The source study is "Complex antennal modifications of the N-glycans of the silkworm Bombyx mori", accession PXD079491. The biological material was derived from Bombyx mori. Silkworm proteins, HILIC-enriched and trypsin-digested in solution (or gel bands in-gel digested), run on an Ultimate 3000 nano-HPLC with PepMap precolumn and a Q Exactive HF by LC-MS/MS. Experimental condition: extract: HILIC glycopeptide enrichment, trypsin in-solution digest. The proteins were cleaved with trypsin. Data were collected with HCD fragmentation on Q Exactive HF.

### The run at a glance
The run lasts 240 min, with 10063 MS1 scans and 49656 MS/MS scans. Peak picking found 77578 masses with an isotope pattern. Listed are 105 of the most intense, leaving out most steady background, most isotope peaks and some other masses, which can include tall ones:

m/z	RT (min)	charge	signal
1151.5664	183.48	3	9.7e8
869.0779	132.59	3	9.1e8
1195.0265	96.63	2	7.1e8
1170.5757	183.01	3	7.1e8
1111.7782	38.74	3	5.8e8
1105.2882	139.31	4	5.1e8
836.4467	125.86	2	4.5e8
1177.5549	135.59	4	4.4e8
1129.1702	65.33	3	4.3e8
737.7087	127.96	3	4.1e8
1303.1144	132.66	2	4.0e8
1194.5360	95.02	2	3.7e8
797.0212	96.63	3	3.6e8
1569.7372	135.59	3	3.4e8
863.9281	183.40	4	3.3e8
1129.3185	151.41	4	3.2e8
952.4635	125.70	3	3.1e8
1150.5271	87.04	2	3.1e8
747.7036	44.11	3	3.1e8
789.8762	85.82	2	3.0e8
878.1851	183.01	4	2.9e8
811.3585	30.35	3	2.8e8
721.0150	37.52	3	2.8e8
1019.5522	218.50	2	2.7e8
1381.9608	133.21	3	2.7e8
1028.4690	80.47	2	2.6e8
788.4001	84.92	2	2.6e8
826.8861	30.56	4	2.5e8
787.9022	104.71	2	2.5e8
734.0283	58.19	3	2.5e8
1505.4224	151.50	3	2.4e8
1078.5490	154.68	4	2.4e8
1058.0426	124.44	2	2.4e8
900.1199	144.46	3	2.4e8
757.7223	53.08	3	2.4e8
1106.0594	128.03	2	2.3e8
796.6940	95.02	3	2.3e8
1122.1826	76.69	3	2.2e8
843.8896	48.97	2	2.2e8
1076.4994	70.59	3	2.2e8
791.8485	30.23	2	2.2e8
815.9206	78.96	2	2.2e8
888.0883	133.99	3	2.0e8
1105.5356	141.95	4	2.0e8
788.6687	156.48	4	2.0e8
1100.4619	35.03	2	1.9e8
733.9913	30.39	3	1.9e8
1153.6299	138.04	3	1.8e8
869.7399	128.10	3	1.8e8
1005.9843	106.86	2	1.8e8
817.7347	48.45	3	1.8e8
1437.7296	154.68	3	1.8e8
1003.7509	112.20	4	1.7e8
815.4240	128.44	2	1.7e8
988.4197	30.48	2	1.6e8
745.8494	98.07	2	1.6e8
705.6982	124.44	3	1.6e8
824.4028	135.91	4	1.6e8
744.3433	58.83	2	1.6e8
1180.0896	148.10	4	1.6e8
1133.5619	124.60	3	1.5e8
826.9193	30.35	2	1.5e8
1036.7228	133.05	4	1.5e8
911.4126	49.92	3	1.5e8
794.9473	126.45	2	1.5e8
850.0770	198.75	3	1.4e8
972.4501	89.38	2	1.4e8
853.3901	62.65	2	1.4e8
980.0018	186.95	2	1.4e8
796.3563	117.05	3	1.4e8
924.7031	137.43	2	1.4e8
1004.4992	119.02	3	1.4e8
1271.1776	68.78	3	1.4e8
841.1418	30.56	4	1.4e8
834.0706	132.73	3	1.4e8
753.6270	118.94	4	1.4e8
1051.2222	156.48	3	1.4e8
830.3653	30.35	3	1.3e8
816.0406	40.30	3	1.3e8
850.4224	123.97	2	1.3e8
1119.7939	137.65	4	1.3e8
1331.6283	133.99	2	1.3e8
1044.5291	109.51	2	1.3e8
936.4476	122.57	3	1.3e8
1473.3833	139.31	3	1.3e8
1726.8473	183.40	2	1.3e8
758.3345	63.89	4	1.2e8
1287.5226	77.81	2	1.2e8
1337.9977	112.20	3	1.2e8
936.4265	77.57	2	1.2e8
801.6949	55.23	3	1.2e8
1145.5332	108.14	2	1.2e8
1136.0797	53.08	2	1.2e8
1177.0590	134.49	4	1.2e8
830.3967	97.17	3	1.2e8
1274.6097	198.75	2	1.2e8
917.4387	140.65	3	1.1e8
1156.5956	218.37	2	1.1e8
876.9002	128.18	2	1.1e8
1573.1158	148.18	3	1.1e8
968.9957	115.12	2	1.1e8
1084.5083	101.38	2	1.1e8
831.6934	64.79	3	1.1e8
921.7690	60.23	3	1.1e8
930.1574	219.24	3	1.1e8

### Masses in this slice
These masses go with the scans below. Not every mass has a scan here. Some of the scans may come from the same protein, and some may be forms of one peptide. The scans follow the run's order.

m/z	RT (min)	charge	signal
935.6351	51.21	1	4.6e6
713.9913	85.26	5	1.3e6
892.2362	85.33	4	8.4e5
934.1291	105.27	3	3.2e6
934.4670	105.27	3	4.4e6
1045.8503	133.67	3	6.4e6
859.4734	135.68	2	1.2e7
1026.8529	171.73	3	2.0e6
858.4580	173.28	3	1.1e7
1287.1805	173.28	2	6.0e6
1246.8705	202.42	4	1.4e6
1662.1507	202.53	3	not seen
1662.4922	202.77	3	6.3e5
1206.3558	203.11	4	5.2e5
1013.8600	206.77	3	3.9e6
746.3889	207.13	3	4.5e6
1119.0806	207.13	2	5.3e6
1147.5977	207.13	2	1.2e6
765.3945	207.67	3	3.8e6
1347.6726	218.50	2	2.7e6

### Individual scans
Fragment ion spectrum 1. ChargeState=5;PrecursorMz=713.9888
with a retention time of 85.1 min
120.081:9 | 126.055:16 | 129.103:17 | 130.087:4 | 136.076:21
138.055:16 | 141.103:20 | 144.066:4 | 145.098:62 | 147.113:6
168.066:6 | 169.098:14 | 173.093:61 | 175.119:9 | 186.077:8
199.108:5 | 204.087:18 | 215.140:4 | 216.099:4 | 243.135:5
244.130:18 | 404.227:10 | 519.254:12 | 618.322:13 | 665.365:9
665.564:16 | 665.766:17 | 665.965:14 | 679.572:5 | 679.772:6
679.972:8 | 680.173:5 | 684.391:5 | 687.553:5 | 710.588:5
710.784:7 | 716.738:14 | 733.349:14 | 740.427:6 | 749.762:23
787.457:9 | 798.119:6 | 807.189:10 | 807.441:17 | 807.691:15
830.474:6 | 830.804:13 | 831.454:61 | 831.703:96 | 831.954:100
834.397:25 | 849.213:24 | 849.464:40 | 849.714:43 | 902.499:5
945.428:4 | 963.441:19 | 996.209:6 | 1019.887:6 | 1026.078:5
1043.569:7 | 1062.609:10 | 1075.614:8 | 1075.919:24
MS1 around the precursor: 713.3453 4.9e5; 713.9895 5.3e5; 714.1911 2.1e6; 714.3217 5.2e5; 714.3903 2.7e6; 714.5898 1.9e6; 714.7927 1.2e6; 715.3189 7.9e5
Fragment annotation:
145.098	a2+
173.093	b2+
834.397	y7+
1075.919	y32+++
963.441	y8+
244.130	b3+
665.766	y33^5 M+2
665.564	y33^5 M+1
733.349	y6+
665.965	y33^5 M+3
618.322	y5+
830.804	b27+++
519.254	y4+
404.227	y3+
665.365	y33^5
175.119	y1+
679.972	y34^5 M+2
1043.569	y31+++
710.784	p-NH3^5 M+1
1019.887	y30+++
679.772	y34^5 M+1
996.209	y29+++
680.173	y34^5 M+3
710.588	p-NH3^5
679.572	y34^5
945.428	y8-H2O+
Putative IDs: {"TAAPPAAGGVAHKPPRPRPPPAPAAGVLETDVDTQR": "90%"}
Protein: MYND-type domain-containing protein (A0A8R2GAH0)

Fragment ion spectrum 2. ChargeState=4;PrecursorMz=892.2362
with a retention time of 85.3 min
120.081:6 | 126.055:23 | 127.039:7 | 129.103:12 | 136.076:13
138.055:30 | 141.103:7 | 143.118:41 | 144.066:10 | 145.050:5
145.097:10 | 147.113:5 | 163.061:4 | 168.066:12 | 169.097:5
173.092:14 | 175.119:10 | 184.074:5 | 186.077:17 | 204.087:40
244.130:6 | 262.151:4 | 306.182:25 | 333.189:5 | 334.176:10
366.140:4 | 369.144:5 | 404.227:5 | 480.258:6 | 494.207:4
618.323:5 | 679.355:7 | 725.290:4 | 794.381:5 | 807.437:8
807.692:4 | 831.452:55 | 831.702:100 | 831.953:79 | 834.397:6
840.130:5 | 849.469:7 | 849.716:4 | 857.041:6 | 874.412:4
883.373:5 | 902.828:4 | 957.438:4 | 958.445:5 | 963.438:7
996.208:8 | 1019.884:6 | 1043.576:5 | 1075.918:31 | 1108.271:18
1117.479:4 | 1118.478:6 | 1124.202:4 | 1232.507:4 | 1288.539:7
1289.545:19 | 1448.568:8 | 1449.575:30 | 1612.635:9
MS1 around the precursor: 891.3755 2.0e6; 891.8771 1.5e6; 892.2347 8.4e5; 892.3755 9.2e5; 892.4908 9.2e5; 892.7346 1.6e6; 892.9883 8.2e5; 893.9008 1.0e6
The same neutral mass as scan 1, in a different charge state and at about the same time. The peaks in common include that scan's y1+, y3+, y5+, y7+, y8+, y29+++, y30+++ and y32+++.
Fragment annotation:
831.702	y33++++ M+1
831.953	y33++++ M+2
831.452	y33++++
1075.918	y32+++
1108.271	y33+++
173.092	b2+
175.119	y1+
145.097	a2+
996.208	y29+++
963.438	y8+
834.397	y7+
244.130	b3+
1019.884	y30+++
404.227	y3+
618.323	y5+
Putative IDs: {"TAAPPAAGGVAHKPPRPRPPPAPAAGVLETDVDTQR": "90%"}
Protein: MYND-type domain-containing protein (A0A8R2GAH0)

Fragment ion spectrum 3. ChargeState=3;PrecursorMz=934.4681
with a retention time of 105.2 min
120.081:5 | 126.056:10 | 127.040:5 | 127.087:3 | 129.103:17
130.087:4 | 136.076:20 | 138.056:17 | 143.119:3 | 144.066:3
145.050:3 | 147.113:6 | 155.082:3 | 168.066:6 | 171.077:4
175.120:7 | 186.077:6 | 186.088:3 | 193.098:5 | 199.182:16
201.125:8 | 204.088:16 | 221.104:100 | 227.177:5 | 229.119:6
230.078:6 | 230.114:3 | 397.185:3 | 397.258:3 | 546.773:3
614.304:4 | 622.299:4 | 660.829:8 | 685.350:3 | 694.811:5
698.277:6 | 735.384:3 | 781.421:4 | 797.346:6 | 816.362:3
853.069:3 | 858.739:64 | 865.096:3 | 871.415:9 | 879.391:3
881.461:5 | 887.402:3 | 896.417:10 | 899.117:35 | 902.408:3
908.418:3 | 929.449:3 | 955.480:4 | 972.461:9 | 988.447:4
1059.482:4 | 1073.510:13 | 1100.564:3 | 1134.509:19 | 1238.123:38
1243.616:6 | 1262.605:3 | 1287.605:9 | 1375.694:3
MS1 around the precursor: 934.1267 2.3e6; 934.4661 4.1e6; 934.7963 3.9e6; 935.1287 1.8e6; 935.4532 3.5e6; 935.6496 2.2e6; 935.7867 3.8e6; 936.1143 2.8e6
Fragment annotation:
858.739	y25+++
136.076	Imm-Y
129.103	y1-H2O+
199.182	a2+
1073.510	y10+
871.415	y8+
1287.605	y25++
972.461	y9+
1243.616	y12+
147.113	y1+
227.177	b2+
130.087	y1-NH3+
685.350	y6+
397.258	y3+
Putative IDs: {"LIPGNQEGDVVYSGQGLTTGEC(+57.02)GAHIK at M+1": "90%"}
Protein: Fasciclin-3 (A0A8R2R7V3)

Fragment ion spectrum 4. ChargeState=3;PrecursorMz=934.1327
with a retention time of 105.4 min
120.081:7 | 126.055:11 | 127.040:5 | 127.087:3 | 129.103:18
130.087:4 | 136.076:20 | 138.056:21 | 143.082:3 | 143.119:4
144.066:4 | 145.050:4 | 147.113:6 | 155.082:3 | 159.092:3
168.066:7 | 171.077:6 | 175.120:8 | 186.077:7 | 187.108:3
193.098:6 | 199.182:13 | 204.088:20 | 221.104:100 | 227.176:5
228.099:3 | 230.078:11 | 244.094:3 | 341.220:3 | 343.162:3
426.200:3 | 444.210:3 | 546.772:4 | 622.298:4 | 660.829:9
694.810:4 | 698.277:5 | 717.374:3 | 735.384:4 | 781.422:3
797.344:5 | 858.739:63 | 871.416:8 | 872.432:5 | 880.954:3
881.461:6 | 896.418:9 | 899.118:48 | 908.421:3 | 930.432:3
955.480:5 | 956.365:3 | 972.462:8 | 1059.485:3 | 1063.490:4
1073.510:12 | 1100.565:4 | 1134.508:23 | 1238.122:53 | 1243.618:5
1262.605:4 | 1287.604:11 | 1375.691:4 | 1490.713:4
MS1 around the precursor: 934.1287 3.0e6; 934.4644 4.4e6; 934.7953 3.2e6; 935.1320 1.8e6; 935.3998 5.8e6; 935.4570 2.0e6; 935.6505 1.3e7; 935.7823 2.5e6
Fragment annotation:
858.739	y25+++
136.076	Imm-Y
129.103	y1-H2O+
199.182	a2+
1073.510	y10+
1287.604	y25++
972.462	y9+
871.416	y8+
147.113	y1+
1243.618	y12+
227.176	b2+
130.087	y1-NH3+
Putative IDs: {"LIPGNQEGDVVYSGQGLTTGEC(+57.02)GAHIK": "60%"}
Protein: Fasciclin-3 (A0A8R2R7V3), if the peptide is right

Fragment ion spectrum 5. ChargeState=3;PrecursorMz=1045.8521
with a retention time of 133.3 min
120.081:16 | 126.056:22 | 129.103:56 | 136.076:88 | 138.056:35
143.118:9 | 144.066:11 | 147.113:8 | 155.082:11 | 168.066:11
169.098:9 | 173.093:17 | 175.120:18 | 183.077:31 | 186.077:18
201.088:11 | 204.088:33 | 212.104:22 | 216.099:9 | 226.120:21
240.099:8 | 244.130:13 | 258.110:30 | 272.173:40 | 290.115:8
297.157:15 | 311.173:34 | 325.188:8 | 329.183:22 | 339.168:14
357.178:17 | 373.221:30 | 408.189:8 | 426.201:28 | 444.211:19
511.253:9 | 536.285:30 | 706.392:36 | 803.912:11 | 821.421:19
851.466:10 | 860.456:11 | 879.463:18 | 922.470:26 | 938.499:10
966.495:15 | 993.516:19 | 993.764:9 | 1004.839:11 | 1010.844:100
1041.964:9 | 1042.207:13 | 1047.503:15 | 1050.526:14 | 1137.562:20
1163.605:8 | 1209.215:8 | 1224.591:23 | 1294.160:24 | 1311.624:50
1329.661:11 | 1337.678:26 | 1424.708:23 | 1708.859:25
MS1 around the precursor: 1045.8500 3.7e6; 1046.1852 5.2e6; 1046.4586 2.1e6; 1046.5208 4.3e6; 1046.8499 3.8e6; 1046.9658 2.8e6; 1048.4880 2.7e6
Fragment annotation: no assignments
Putative IDs: no reliable match

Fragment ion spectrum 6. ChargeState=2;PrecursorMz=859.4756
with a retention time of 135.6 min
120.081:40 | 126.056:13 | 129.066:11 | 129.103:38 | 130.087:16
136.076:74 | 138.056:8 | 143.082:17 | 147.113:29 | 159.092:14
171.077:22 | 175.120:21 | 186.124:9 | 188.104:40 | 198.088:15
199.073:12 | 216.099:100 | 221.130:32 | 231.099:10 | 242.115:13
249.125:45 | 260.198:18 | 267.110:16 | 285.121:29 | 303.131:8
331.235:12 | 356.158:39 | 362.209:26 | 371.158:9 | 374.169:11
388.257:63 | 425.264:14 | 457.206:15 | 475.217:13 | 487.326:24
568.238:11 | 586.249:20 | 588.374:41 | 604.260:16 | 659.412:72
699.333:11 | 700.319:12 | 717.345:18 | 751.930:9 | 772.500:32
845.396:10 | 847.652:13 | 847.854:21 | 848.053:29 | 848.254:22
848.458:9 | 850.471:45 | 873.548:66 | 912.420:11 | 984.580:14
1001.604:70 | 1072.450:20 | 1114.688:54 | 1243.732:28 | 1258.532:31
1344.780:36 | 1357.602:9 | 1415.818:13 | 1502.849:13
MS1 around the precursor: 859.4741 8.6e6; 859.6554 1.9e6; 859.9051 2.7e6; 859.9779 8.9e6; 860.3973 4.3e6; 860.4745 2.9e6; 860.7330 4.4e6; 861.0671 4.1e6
Fragment annotation:
216.099	b2+
659.412	y7+
1001.604	y10+
873.548	y9+
388.257	y4+
1114.688	y11+
850.471	p-H2O++
588.374	y6+
188.104	a2+
356.158	b4-H2O+
129.103	y1-H2O+
1344.780	y13+
772.500	y8+
147.113	y1+
285.121	b3-H2O+
1243.732	y12+
487.326	y5+
586.249	b6-H2O+
260.198	y2+
717.345	b7+
130.087	y1-NH3+
604.260	b6+
198.088	b2-H2O+
457.206	b5-H2O+
984.580	y10-NH3+
475.217	b5+
1415.818	y14+
1502.849	y15+
700.319	b7-NH3+
199.073	b2-NH3+
331.235	y3+
374.169	b4+
699.333	b7-H2O+
129.066	internal GA
231.099	internal TE
845.396	b8+
751.930	y15++
303.131	b3+
Putative IDs: {"NTSATELQTIATVGALK": "99%"}
Protein: Putative acetyl transferase (Bmat1, C6L8Q2)

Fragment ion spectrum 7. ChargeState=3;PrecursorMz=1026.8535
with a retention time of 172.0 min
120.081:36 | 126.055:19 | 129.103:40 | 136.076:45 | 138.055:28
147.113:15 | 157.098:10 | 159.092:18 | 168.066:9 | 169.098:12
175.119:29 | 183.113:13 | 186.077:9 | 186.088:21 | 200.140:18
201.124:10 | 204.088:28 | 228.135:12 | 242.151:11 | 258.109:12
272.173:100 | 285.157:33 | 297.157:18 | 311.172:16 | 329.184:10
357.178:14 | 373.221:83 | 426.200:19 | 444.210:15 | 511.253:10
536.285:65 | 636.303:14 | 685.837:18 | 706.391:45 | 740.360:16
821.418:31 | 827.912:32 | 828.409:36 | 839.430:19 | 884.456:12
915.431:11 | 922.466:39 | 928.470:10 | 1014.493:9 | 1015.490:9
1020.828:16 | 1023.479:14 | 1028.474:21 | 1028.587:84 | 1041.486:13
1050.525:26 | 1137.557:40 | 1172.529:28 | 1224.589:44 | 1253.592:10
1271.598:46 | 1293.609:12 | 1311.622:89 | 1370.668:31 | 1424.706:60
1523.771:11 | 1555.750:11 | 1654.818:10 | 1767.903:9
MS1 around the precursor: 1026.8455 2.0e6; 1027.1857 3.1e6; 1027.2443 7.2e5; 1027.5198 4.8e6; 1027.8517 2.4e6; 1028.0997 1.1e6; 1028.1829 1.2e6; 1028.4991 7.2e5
Fragment annotation:
272.173	y2+
1311.622	y12+
373.221	y3+
536.285	y4+
1424.706	y13+
1271.598	b13+
136.076	Imm-Y
706.391	y6+
1224.589	y11+
129.103	internal GV-CO
1137.557	y10+
922.466	y8+
285.157	internal VGQ
821.418	y7+
1370.668	b14+
175.119	y1+
1172.529	b12+
1050.525	y9+
186.088	internal GQ
839.430	b9+
426.200	b5-H2O+
297.157	internal PAQ
200.140	internal QV-CO
740.360	b8+
444.210	b5+
1023.479	b11-H2O+
357.178	b4+
183.113	internal IS-H2O
1041.486	b11+
258.109	b3+
169.098	internal PA
228.135	internal QV
1293.609	y12-H2O+
1555.750	b16+
1523.771	y14+
511.253	internal PAQVD
1654.818	b17+
1253.592	b13-H2O+
157.098	internal GV
201.124	internal IS
329.184	a4+
1767.903	b18+
Putative IDs: {"EAGVSPAQVDSMVVGQVISSSQTDGIYTPR": "95%"}
Protein: Putative acetyl transferase (Bmat1, C6L8Q2)

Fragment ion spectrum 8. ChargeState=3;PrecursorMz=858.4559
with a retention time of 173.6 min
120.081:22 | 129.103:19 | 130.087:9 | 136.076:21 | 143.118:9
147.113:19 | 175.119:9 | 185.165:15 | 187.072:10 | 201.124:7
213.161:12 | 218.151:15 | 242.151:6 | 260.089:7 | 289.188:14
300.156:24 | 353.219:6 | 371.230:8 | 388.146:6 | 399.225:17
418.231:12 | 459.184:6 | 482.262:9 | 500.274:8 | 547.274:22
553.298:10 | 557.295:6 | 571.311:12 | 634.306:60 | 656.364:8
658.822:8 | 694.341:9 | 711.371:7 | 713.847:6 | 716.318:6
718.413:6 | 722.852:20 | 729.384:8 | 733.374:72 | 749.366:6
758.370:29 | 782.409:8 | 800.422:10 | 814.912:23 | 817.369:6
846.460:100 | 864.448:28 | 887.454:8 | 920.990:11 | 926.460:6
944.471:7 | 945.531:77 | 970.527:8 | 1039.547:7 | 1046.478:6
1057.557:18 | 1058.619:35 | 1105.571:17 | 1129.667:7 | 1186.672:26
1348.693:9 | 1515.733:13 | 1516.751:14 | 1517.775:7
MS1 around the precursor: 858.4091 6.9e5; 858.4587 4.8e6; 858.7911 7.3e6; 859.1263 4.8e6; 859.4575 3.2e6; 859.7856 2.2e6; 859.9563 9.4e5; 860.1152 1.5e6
Fragment annotation:
846.460	y8+
945.531	y9+
733.374	y7+
634.306	y6+
1058.619	y10+
1186.672	y12+
300.156	b3+
547.274	y5+
147.113	y1+
129.103	y1-H2O+
1057.557	b12+
399.225	b4+
185.165	internal LV-CO
218.151	y2+
289.188	y3+
1515.733	b18+
213.161	internal LV
571.311	b6+
418.231	y4+
187.072	b2+
553.298	b6-H2O+
800.422	b9+
482.262	b5-H2O+
130.087	y1-NH3+
782.409	b9-H2O+
500.274	b5+
887.454	b10+
729.384	b8+
371.230	a4+
260.089	internal SDG
1039.547	b12-H2O+
944.471	b11+
201.124	y2-NH3+
711.371	b8-H2O+
926.460	b11-H2O+
242.151	internal GAL
Putative IDs: {"EGLVTAGTASGISDGAGALVLVSEEAAK": "98%"}
Protein: Putative acetyl transferase (Bmat1, C6L8Q2)

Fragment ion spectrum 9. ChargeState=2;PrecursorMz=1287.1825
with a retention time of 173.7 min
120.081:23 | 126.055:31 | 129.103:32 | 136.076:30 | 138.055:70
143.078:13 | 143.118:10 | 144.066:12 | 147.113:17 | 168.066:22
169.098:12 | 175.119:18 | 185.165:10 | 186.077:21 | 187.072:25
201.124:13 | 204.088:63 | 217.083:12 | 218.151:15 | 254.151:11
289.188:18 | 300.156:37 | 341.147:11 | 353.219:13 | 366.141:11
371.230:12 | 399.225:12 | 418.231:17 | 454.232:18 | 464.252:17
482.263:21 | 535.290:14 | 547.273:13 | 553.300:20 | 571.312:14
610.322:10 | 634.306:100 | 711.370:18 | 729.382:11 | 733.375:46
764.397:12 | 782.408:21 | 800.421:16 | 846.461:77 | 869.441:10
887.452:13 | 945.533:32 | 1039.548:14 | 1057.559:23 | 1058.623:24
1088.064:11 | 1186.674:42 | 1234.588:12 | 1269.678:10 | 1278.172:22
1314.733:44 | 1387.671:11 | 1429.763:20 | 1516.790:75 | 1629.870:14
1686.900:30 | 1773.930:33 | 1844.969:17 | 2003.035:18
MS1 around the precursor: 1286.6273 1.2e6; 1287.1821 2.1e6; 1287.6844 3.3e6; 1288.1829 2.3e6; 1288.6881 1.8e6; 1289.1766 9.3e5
The same neutral mass as scan 8, at another charge and at about the same time. Recurring here: scan 8's y4+, y5+, y6+, y7+, y8+, y9+, y10+ and y12+.
Fragment annotation:
634.306	y6+
846.461	y8+
1516.790	y16+
733.375	y7+
1314.733	y14+
1186.674	y12+
300.156	b3+
1773.930	y19+
945.533	y9+
129.103	y1-H2O+
1686.900	y18+
187.072	b2+
1058.623	y10+
1057.559	b12+
1278.172	p-H2O++
482.263	b5-H2O+
782.408	b9-H2O+
553.300	b6-H2O+
1429.763	y15+
711.370	b8-H2O+
2003.035	y22+
289.188	y3+
418.231	y4+
1844.969	y20+
147.113	y1+
800.421	b9+
218.151	y2+
571.312	b6+
1629.870	y17+
1039.548	b12-H2O+
201.124	y2-NH3+
887.452	b10+
547.273	y5+
371.230	a4+
217.083	internal SE
399.225	b4+
1088.064	y24++
729.382	b8+
1387.671	b16+
610.322	b7-H2O+
869.441	b10-H2O+
Putative IDs: {"EGLVTAGTASGISDGAGALVLVSEEAAK": "99%"}
Protein: Putative acetyl transferase (Bmat1, C6L8Q2)

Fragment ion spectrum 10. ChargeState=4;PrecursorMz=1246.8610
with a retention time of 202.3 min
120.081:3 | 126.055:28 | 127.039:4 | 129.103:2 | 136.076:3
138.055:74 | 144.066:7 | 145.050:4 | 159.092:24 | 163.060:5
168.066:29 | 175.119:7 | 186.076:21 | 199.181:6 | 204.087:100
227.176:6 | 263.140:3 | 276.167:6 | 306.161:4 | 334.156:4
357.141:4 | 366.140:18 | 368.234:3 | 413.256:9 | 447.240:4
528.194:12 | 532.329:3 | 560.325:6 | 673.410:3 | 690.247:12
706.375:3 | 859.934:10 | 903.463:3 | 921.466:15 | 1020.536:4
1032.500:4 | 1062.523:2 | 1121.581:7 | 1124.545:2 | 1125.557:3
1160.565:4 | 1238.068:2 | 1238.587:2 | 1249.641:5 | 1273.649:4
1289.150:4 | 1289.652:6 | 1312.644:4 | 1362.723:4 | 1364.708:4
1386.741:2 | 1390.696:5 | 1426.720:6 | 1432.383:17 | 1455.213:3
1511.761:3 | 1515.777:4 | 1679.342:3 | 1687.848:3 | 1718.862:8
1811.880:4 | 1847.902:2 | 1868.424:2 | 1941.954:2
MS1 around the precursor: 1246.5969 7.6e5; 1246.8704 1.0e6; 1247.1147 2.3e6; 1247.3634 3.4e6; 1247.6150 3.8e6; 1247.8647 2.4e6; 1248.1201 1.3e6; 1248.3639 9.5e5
Fragment annotation: no assignments
Putative IDs: no reliable match

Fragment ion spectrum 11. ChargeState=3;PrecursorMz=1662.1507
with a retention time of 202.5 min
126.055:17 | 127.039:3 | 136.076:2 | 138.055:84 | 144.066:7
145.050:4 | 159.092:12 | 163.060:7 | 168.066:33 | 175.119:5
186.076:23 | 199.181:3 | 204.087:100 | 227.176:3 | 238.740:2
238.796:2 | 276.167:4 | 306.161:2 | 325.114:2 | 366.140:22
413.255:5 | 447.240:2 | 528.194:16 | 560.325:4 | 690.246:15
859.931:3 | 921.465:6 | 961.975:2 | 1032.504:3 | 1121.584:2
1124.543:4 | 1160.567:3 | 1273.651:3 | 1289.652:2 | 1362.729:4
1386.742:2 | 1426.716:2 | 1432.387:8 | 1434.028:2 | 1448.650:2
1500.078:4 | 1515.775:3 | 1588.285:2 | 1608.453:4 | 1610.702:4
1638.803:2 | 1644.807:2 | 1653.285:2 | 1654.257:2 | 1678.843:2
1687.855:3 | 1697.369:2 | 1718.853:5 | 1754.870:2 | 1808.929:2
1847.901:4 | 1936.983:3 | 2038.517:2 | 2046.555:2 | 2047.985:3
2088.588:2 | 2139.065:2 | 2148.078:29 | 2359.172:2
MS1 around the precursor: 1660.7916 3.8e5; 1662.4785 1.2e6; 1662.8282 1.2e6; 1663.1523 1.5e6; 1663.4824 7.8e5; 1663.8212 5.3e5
Fragment annotation:
204.087	HexNAc
138.055	HexNAc fragment
168.066	HexNAc-2H2O
2148.078	Y1++
186.076	HexNAc-H2O
366.140	HexHexNAc
528.194	Hex2HexNAc
159.092	Imm-W
1432.387	Y1+++
144.066	HexNAc fragment
175.119	y1+
413.255	b3+
1500.078	Y2+++
276.167	y2+
560.325	b4+
1160.567	b9+
1273.651	b10+
1936.983	b16+
1687.855	b30++
199.181	a2+
1515.775	b12+
1032.504	b8+
227.176	b2+
447.240	internal LWF
1678.843	b30-H2O++
2139.065	y20-NH3+
1386.742	b11+
1808.929	b15+
Putative IDs: {"ILWFLDDEQLLEGVHQPVVTDEPGSDLQTVSQNITR, glycosylated (about 892 Da of glycan, composition uncertain)": "90%"}
Protein: Fasciclin-3 (A0A8R2R7V3)

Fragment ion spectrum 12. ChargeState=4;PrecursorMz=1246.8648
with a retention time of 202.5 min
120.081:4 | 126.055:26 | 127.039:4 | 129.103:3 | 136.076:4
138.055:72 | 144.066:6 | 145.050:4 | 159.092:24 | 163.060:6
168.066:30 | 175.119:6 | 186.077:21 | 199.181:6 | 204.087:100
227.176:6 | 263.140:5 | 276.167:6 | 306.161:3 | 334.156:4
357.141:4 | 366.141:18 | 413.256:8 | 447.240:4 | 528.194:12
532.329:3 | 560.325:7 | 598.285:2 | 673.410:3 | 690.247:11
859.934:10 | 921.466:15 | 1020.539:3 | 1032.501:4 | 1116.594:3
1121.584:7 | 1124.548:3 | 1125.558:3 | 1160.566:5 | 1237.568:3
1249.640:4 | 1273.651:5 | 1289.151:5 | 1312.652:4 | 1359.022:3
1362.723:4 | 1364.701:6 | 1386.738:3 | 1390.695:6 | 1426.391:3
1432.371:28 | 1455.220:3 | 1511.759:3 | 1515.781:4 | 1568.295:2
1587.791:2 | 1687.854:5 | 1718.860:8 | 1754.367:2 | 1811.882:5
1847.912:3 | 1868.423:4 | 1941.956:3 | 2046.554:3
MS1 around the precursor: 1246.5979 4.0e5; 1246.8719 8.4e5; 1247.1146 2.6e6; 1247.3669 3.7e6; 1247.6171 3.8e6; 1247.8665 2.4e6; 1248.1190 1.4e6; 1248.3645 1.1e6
Fragment annotation: no assignments
Putative IDs: none found

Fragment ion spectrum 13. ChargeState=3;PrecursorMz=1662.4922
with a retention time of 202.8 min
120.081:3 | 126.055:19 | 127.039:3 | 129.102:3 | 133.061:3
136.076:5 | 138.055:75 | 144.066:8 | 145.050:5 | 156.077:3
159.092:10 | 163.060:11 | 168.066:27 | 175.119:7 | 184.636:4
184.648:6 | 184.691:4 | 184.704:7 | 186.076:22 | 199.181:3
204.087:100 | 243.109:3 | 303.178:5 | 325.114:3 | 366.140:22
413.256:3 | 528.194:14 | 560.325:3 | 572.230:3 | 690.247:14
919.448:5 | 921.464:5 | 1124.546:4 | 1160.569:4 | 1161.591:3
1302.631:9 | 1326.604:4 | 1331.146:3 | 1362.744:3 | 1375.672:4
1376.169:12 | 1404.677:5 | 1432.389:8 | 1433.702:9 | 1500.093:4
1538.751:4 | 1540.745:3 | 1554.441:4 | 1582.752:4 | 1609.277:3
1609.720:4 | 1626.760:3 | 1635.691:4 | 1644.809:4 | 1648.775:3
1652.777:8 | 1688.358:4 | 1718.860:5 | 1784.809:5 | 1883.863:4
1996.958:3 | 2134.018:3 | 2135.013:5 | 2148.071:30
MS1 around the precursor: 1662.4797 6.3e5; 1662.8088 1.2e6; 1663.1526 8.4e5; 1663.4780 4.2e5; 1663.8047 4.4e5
Fragment annotation: no assignments
Putative IDs: not identified

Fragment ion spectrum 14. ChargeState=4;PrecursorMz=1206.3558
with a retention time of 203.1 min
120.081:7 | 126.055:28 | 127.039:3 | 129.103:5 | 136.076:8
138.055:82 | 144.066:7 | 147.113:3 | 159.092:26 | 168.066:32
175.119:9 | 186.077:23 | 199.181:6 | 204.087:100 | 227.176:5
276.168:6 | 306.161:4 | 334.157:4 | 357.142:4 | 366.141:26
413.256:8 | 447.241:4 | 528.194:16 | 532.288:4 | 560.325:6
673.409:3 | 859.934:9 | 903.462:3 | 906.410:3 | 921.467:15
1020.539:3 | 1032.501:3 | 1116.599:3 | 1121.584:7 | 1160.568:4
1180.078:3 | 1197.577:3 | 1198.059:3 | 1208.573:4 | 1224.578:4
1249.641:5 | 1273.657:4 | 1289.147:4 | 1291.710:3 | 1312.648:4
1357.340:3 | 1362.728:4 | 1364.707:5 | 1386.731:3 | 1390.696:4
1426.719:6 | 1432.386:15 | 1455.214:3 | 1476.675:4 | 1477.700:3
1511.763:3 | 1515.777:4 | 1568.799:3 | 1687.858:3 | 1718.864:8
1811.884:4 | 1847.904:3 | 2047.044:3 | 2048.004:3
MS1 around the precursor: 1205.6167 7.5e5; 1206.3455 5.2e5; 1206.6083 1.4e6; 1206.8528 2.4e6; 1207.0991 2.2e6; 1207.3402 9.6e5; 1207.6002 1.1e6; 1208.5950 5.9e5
Fragment annotation:
204.087	HexNAc
138.055	HexNAc fragment
168.066	HexNAc-2H2O
159.092	Imm-W
366.141	HexHexNAc
186.077	HexNAc-H2O
528.194	Hex2HexNAc
1432.386	Y1+++
175.119	y1+
413.256	b3+
144.066	HexNAc fragment
120.081	Imm-F
560.325	b4+
199.181	a2+
276.168	y2+
227.176	b2+
1364.707	Y0+++
1289.147	b22++
447.241	internal LWF
1515.777	b12+
1273.657	b10+
1160.568	b9+
357.142	internal PGSD
306.161	internal WF-CO
334.157	internal WF
1032.501	b8+
1687.858	b30++
1386.731	b11+
1116.599	b19++
673.409	b5+
903.462	b7+
Putative IDs: {"ILWFLDDEQLLEGVHQPVVTDEPGSDLQTVSQNITR carrying about 730 Da of N-glycan of unsettled composition": "90%"}
Protein: Fasciclin-3 (A0A8R2R7V3)

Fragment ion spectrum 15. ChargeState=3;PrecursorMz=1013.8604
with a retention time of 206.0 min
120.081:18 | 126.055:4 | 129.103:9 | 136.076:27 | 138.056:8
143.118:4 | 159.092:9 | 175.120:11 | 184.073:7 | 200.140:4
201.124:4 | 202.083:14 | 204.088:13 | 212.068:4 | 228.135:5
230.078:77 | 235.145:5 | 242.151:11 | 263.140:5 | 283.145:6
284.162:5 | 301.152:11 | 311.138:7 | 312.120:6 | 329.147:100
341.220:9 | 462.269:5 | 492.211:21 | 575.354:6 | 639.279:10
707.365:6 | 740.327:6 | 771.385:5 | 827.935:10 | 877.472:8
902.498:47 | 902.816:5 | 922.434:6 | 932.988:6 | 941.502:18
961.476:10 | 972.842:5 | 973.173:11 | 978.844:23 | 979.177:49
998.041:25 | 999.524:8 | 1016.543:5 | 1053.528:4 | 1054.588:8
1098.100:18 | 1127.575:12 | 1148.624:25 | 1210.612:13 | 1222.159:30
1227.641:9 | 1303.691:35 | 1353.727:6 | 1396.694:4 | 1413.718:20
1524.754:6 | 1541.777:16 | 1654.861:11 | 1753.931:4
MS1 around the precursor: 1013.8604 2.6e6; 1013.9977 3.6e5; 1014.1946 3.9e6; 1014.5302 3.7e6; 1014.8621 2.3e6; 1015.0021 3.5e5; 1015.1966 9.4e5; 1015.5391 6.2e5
Fragment annotation:
136.076	Imm-Y
1413.718	b14+
1654.861	b16+
175.120	y1+
827.935	b16++
877.472	b17++
707.365	b14++
283.145	y4-NH3++
284.162	b3-H2O+
201.124	b2+
1753.931	b17+
1396.694	b14-NH3+
Putative IDs: {"TVTVTDALQSRGPSIQVMPGMQC(+57.02)YMIR": "60%"}
Protein: Uncharacterized protein (A0A8R2HQK6), if the peptide is right

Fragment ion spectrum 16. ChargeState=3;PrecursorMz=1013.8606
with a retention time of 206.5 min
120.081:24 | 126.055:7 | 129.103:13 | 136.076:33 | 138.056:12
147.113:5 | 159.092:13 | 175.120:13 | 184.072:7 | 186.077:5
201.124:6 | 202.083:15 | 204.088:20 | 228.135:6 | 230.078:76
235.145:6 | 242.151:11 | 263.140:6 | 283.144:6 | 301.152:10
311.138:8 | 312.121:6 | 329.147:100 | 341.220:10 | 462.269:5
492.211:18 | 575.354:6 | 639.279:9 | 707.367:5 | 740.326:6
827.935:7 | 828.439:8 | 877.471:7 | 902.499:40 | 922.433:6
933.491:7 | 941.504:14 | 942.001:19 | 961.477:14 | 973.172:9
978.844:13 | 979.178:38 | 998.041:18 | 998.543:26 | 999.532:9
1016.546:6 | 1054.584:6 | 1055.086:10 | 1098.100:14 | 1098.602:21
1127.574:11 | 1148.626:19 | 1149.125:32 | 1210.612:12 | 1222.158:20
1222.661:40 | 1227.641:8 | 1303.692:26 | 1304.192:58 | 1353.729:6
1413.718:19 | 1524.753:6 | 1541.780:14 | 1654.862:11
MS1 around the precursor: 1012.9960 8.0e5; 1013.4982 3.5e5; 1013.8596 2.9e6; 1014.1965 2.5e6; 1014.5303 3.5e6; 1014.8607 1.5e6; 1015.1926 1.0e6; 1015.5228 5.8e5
Fragment annotation:
136.076	Imm-Y
1413.718	b14+
175.120	y1+
1654.862	b16+
828.439	b16++ M+1
827.935	b16++
877.471	b17++
201.124	b2+
283.144	y4-NH3++
707.367	b14++
Putative IDs: {"TVTVTDALQSRGPSIQVMPGMQC(+57.02)YMIR": "60%"}
Protein: Uncharacterized protein (A0A8R2HQK6), if the peptide is right

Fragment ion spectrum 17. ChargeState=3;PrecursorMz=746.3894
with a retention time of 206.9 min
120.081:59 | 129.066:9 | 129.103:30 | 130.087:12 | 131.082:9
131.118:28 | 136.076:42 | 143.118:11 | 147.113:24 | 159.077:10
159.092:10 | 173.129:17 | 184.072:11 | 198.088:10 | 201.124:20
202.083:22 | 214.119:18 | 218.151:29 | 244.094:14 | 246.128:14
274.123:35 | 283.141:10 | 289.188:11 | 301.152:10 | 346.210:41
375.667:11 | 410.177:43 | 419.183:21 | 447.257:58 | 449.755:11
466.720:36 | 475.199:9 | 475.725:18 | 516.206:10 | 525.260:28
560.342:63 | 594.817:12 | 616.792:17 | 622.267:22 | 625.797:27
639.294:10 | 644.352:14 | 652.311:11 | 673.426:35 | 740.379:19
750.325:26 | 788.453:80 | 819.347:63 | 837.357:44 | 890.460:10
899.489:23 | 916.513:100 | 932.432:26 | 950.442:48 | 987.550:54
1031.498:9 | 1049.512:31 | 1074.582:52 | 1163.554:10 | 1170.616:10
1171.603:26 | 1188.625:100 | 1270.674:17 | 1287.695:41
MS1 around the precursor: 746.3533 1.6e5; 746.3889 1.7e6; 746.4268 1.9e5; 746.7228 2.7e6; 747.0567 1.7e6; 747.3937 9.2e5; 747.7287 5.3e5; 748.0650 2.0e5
Fragment annotation:
916.513	y9+
1188.625	y12+
788.453	y8+
819.347	b8-H2O+
560.342	y6+
120.081	Imm-F
447.257	y5+
987.550	y10+
1074.582	y11+
950.442	b9+
837.357	b8+
1287.695	y13+
346.210	y4+
673.426	y7+
274.123	b2+
1049.512	b10+
129.103	y1-H2O+
218.151	y2+
750.325	b7+
1171.603	y12-NH3+
932.432	b9-H2O+
147.113	y1+
899.489	y9-NH3+
622.267	b6+
202.083	internal NS
201.124	y2-NH3+
740.379	p-H2O+++
214.119	internal VN
1270.674	y13-NH3+
246.128	a2+
244.094	internal QD
644.352	y13++
130.087	y1-NH3+
594.817	y12++
184.072	internal NS-H2O
289.188	y3+
449.755	y9-H2O++
1170.616	y12-H2O+
283.141	internal VNS-H2O
1163.554	b11+
301.152	internal VNS
159.077	internal SA
1031.498	b10-H2O+
475.199	b5+
129.066	internal GA
131.082	internal SA-CO
Putative IDs: {"LC(+57.02)GSGFQSIVNSAQDILTGAAK": "99%"}
Protein: Putative acetyl transferase (Bmat1, C6L8Q2)

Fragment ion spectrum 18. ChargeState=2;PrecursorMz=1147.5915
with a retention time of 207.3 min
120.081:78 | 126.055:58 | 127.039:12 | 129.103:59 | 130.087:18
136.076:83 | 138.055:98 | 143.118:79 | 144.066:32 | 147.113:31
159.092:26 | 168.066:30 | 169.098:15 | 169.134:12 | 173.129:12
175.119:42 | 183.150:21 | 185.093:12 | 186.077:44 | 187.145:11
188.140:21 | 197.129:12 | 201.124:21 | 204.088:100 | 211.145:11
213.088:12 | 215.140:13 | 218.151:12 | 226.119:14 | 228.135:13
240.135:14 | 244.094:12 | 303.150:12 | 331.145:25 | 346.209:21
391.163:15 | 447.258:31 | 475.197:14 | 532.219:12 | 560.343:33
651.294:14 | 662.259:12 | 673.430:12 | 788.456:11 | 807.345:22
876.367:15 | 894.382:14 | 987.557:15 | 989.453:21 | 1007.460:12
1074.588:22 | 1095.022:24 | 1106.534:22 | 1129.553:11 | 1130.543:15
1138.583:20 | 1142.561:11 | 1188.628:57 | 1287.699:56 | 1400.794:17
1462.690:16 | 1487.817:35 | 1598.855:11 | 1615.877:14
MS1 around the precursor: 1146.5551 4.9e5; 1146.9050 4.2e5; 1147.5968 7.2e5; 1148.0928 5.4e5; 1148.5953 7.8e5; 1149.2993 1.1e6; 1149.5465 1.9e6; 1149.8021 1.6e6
Relative to scan 17, this peptide measures about 57.02 Da heavier. Shared peaks include that scan's y5+, y6+, y7+, y8+, y10+, y11+, y12+ and y13+. Shifted by that mass: that scan's b2+ to 331.145, b5+ to 532.219, b7+ to 807.345, b8+ to 894.382, b9+ to 1007.460.
Fragment annotation:
143.118	a1+
120.081	Imm-F
129.103	y1-H2O+
1188.628	y12+
1287.699	y13+
1487.817	y15+
560.343	y6+
447.258	y5+
147.113	y1+
331.145	b2+
1074.588	y11+
807.345	b7+
1106.534	b10+
346.209	y4+
989.453	b9-H2O+
201.124	y2-NH3+
1138.583	p-H2O++
130.087	y1-NH3+
1400.794	y14+
876.367	b8-H2O+
987.557	y10+
894.382	b8+
1615.877	y16+
475.197	b4+
215.140	internal LT
303.150	a2+
218.151	y2+
244.094	internal QD
197.129	internal LT-H2O
532.219	b5+
1007.460	b9+
673.430	y7+
187.145	internal LT-CO
788.456	y8+
1598.855	y16-NH3+
Putative IDs: {"(+57.02)-LC(+57.02)GSGFQSIVNSAQDILTGAAK": "60%"}
Protein: Putative acetyl transferase (Bmat1, C6L8Q2), if the peptide is right

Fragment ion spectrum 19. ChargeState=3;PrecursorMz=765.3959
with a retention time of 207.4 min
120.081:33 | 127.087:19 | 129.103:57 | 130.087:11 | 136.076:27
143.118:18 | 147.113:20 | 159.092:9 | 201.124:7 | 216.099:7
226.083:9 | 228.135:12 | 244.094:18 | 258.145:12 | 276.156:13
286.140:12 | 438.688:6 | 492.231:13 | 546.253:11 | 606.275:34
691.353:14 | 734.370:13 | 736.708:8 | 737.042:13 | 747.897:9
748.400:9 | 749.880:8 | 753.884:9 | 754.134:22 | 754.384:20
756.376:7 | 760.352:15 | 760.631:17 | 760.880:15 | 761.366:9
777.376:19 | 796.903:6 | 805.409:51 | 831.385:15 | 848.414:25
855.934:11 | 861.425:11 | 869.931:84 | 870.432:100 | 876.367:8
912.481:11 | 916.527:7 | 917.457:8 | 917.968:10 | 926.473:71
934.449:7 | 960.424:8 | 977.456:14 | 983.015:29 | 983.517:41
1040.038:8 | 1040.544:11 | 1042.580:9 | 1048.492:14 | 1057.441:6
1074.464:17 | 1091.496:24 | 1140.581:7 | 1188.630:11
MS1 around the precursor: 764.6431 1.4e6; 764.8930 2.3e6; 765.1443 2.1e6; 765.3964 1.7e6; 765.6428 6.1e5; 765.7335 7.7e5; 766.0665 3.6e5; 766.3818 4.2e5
Fragment annotation:
129.103	y1-H2O+
805.409	y14++
147.113	y1+
276.156	y2+
228.135	b2+
258.145	y2-H2O+
130.087	y1-NH3+
912.481	y16++
855.934	y15++
748.400	y13++
796.903	y14-NH3++
Putative IDs: {"INNELTNENLAQPNIKPDEK": "90%"}

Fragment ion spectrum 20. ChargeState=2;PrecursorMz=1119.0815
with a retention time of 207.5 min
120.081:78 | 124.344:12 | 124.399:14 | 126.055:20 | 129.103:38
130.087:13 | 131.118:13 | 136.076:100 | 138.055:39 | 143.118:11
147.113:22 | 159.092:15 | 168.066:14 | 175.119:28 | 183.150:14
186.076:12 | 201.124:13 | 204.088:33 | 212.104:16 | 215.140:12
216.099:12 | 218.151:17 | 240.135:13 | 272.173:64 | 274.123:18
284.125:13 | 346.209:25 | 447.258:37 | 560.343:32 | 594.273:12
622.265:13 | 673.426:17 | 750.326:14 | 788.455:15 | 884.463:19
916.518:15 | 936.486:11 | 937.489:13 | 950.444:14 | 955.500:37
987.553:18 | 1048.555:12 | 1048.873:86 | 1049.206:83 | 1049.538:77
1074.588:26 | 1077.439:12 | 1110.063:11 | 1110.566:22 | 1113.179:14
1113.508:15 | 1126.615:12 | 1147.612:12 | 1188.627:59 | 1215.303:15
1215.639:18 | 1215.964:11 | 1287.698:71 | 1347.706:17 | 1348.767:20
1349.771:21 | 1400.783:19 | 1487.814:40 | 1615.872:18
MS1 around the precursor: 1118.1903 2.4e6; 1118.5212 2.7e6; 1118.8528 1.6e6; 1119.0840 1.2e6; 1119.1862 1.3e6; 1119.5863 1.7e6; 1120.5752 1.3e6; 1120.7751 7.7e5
Same neutral mass as scan 17, in a different charge state. Shared peaks include that scan's y6+, y7+, y8+, y9+, y10+, y11+, y12+ and y13+.
Fragment annotation:
120.081	Imm-F
1287.698	y13+
1188.627	y12+
1487.814	y15+
129.103	y1-H2O+
447.258	y5+
560.343	y6+
1074.588	y11+
346.209	y4+
1110.566	p-NH3++
147.113	y1+
1400.783	y14+
1615.872	y16+
987.553	y10+
274.123	b2+
673.426	y7+
218.151	y2+
916.518	y9+
788.455	y8+
950.444	b9+
750.326	b7+
201.124	y2-NH3+
130.087	y1-NH3+
622.265	b6+
594.273	a6+
1110.063	p-H2O++
Putative IDs: {"LC(+57.02)GSGFQSIVNSAQDILTGAAK": "99%"}
Protein: Putative acetyl transferase (Bmat1, C6L8Q2)

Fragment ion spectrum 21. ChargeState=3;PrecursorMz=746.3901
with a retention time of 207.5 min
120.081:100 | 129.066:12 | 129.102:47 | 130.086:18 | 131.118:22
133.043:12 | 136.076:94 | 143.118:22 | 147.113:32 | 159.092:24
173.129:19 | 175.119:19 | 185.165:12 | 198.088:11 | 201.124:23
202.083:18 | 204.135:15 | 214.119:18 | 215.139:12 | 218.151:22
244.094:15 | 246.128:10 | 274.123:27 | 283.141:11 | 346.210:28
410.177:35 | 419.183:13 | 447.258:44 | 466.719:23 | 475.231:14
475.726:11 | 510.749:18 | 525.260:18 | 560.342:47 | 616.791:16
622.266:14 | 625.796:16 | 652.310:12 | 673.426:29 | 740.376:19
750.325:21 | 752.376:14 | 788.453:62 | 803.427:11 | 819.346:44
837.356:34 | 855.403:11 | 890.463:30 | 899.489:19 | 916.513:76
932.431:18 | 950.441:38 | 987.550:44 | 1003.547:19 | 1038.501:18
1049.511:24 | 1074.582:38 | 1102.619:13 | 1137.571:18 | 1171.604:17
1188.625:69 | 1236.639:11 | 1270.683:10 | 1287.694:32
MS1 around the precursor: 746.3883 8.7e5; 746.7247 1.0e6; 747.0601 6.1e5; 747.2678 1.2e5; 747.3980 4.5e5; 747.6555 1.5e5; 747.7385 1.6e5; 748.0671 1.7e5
Same neutral mass as scan 20, in a different charge state and at about the same time. Shared peaks include scan 20's y6+, y7+, y8+, y9+, y10+, y11+, y12+ and y13+.
Fragment annotation:
120.081	Imm-F
916.513	y9+
1188.625	y12+
788.453	y8+
560.342	y6+
129.102	y1-H2O+
987.550	y10+
447.258	y5+
819.346	b8-H2O+
950.441	b9+
1074.582	y11+
837.356	b8+
1287.694	y13+
147.113	y1+
673.426	y7+
346.210	y4+
274.123	b2+
1049.511	b10+
201.124	y2-NH3+
218.151	y2+
750.325	b7+
899.489	y9-NH3+
740.376	p-H2O+++
932.431	b9-H2O+
130.086	y1-NH3+
202.083	internal NS
214.119	internal VN
1171.604	y12-NH3+
244.094	internal QD
622.266	b6+
133.043	Imm-C(cam)
129.066	internal GA
215.139	internal LT
246.128	a2+
Putative IDs: {"LC(+57.02)GSGFQSIVNSAQDILTGAAK": "99%"}
Protein: Putative acetyl transferase (Bmat1, C6L8Q2)

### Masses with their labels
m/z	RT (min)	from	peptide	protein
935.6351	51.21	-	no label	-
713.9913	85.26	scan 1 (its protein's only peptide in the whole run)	TAAPPAAGGVAHKPPRPRPPPAPAAGVLETDVDTQR	MYND-type domain-containing protein (A0A8R2GAH0) (rests on one peptide)
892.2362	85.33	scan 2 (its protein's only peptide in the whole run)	TAAPPAAGGVAHKPPRPRPPPAPAAGVLETDVDTQR	MYND-type domain-containing protein (A0A8R2GAH0) (rests on one peptide)
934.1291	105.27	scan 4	LIPGNQEGDVVYSGQGLTTGEC(+57.02)GAHIK (uncertain)	Fasciclin-3 (A0A8R2R7V3), if the peptide is right
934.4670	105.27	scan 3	LIPGNQEGDVVYSGQGLTTGEC(+57.02)GAHIK at M+1	Fasciclin-3 (A0A8R2R7V3)
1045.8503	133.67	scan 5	no label	-
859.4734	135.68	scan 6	NTSATELQTIATVGALK	Bmat1
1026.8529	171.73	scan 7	EAGVSPAQVDSMVVGQVISSSQTDGIYTPR	Bmat1
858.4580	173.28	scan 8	EGLVTAGTASGISDGAGALVLVSEEAAK	Bmat1
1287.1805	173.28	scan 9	EGLVTAGTASGISDGAGALVLVSEEAAK	Bmat1
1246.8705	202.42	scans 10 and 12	no label	-
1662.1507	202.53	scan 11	ILWFLDDEQLLEGVHQPVVTDEPGSDLQTVSQNITR plus an N-glycan near 892 Da; its composition is open	Fasciclin-3 (A0A8R2R7V3)
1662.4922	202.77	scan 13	no label	-
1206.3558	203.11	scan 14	ILWFLDDEQLLEGVHQPVVTDEPGSDLQTVSQNITR with an N-glycan of about 730 Da, composition not settled	Fasciclin-3 (A0A8R2R7V3)
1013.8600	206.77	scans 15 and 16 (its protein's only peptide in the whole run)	TVTVTDALQSRGPSIQVMPGMQC(+57.02)YMIR (uncertain)	Uncharacterized protein (A0A8R2HQK6), if the peptide is right (rests on one peptide)
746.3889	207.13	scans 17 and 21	LC(+57.02)GSGFQSIVNSAQDILTGAAK	Bmat1
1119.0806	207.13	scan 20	LC(+57.02)GSGFQSIVNSAQDILTGAAK	Bmat1
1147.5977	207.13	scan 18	(+57.02)-LC(+57.02)GSGFQSIVNSAQDILTGAAK (uncertain)	Bmat1, if the peptide is right
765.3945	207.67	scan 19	INNELTNENLAQPNIKPDEK	-
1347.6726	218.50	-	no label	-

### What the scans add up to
- Scans 3, 11 and 14: 2 peptides of Fasciclin-3 (A0A8R2R7V3). These scans cover residues 89-115 and 184-219 of its 534 residues. Scan 4 may belong here too.
- Scans 6, 7, 8, 9, 17, 20 and 21: 4 peptides of Putative acetyl transferase (Bmat1, C6L8Q2). These scans cover residues 27-73, 93-114 and 244-271 of its 396 residues. Scan 18 may belong here too.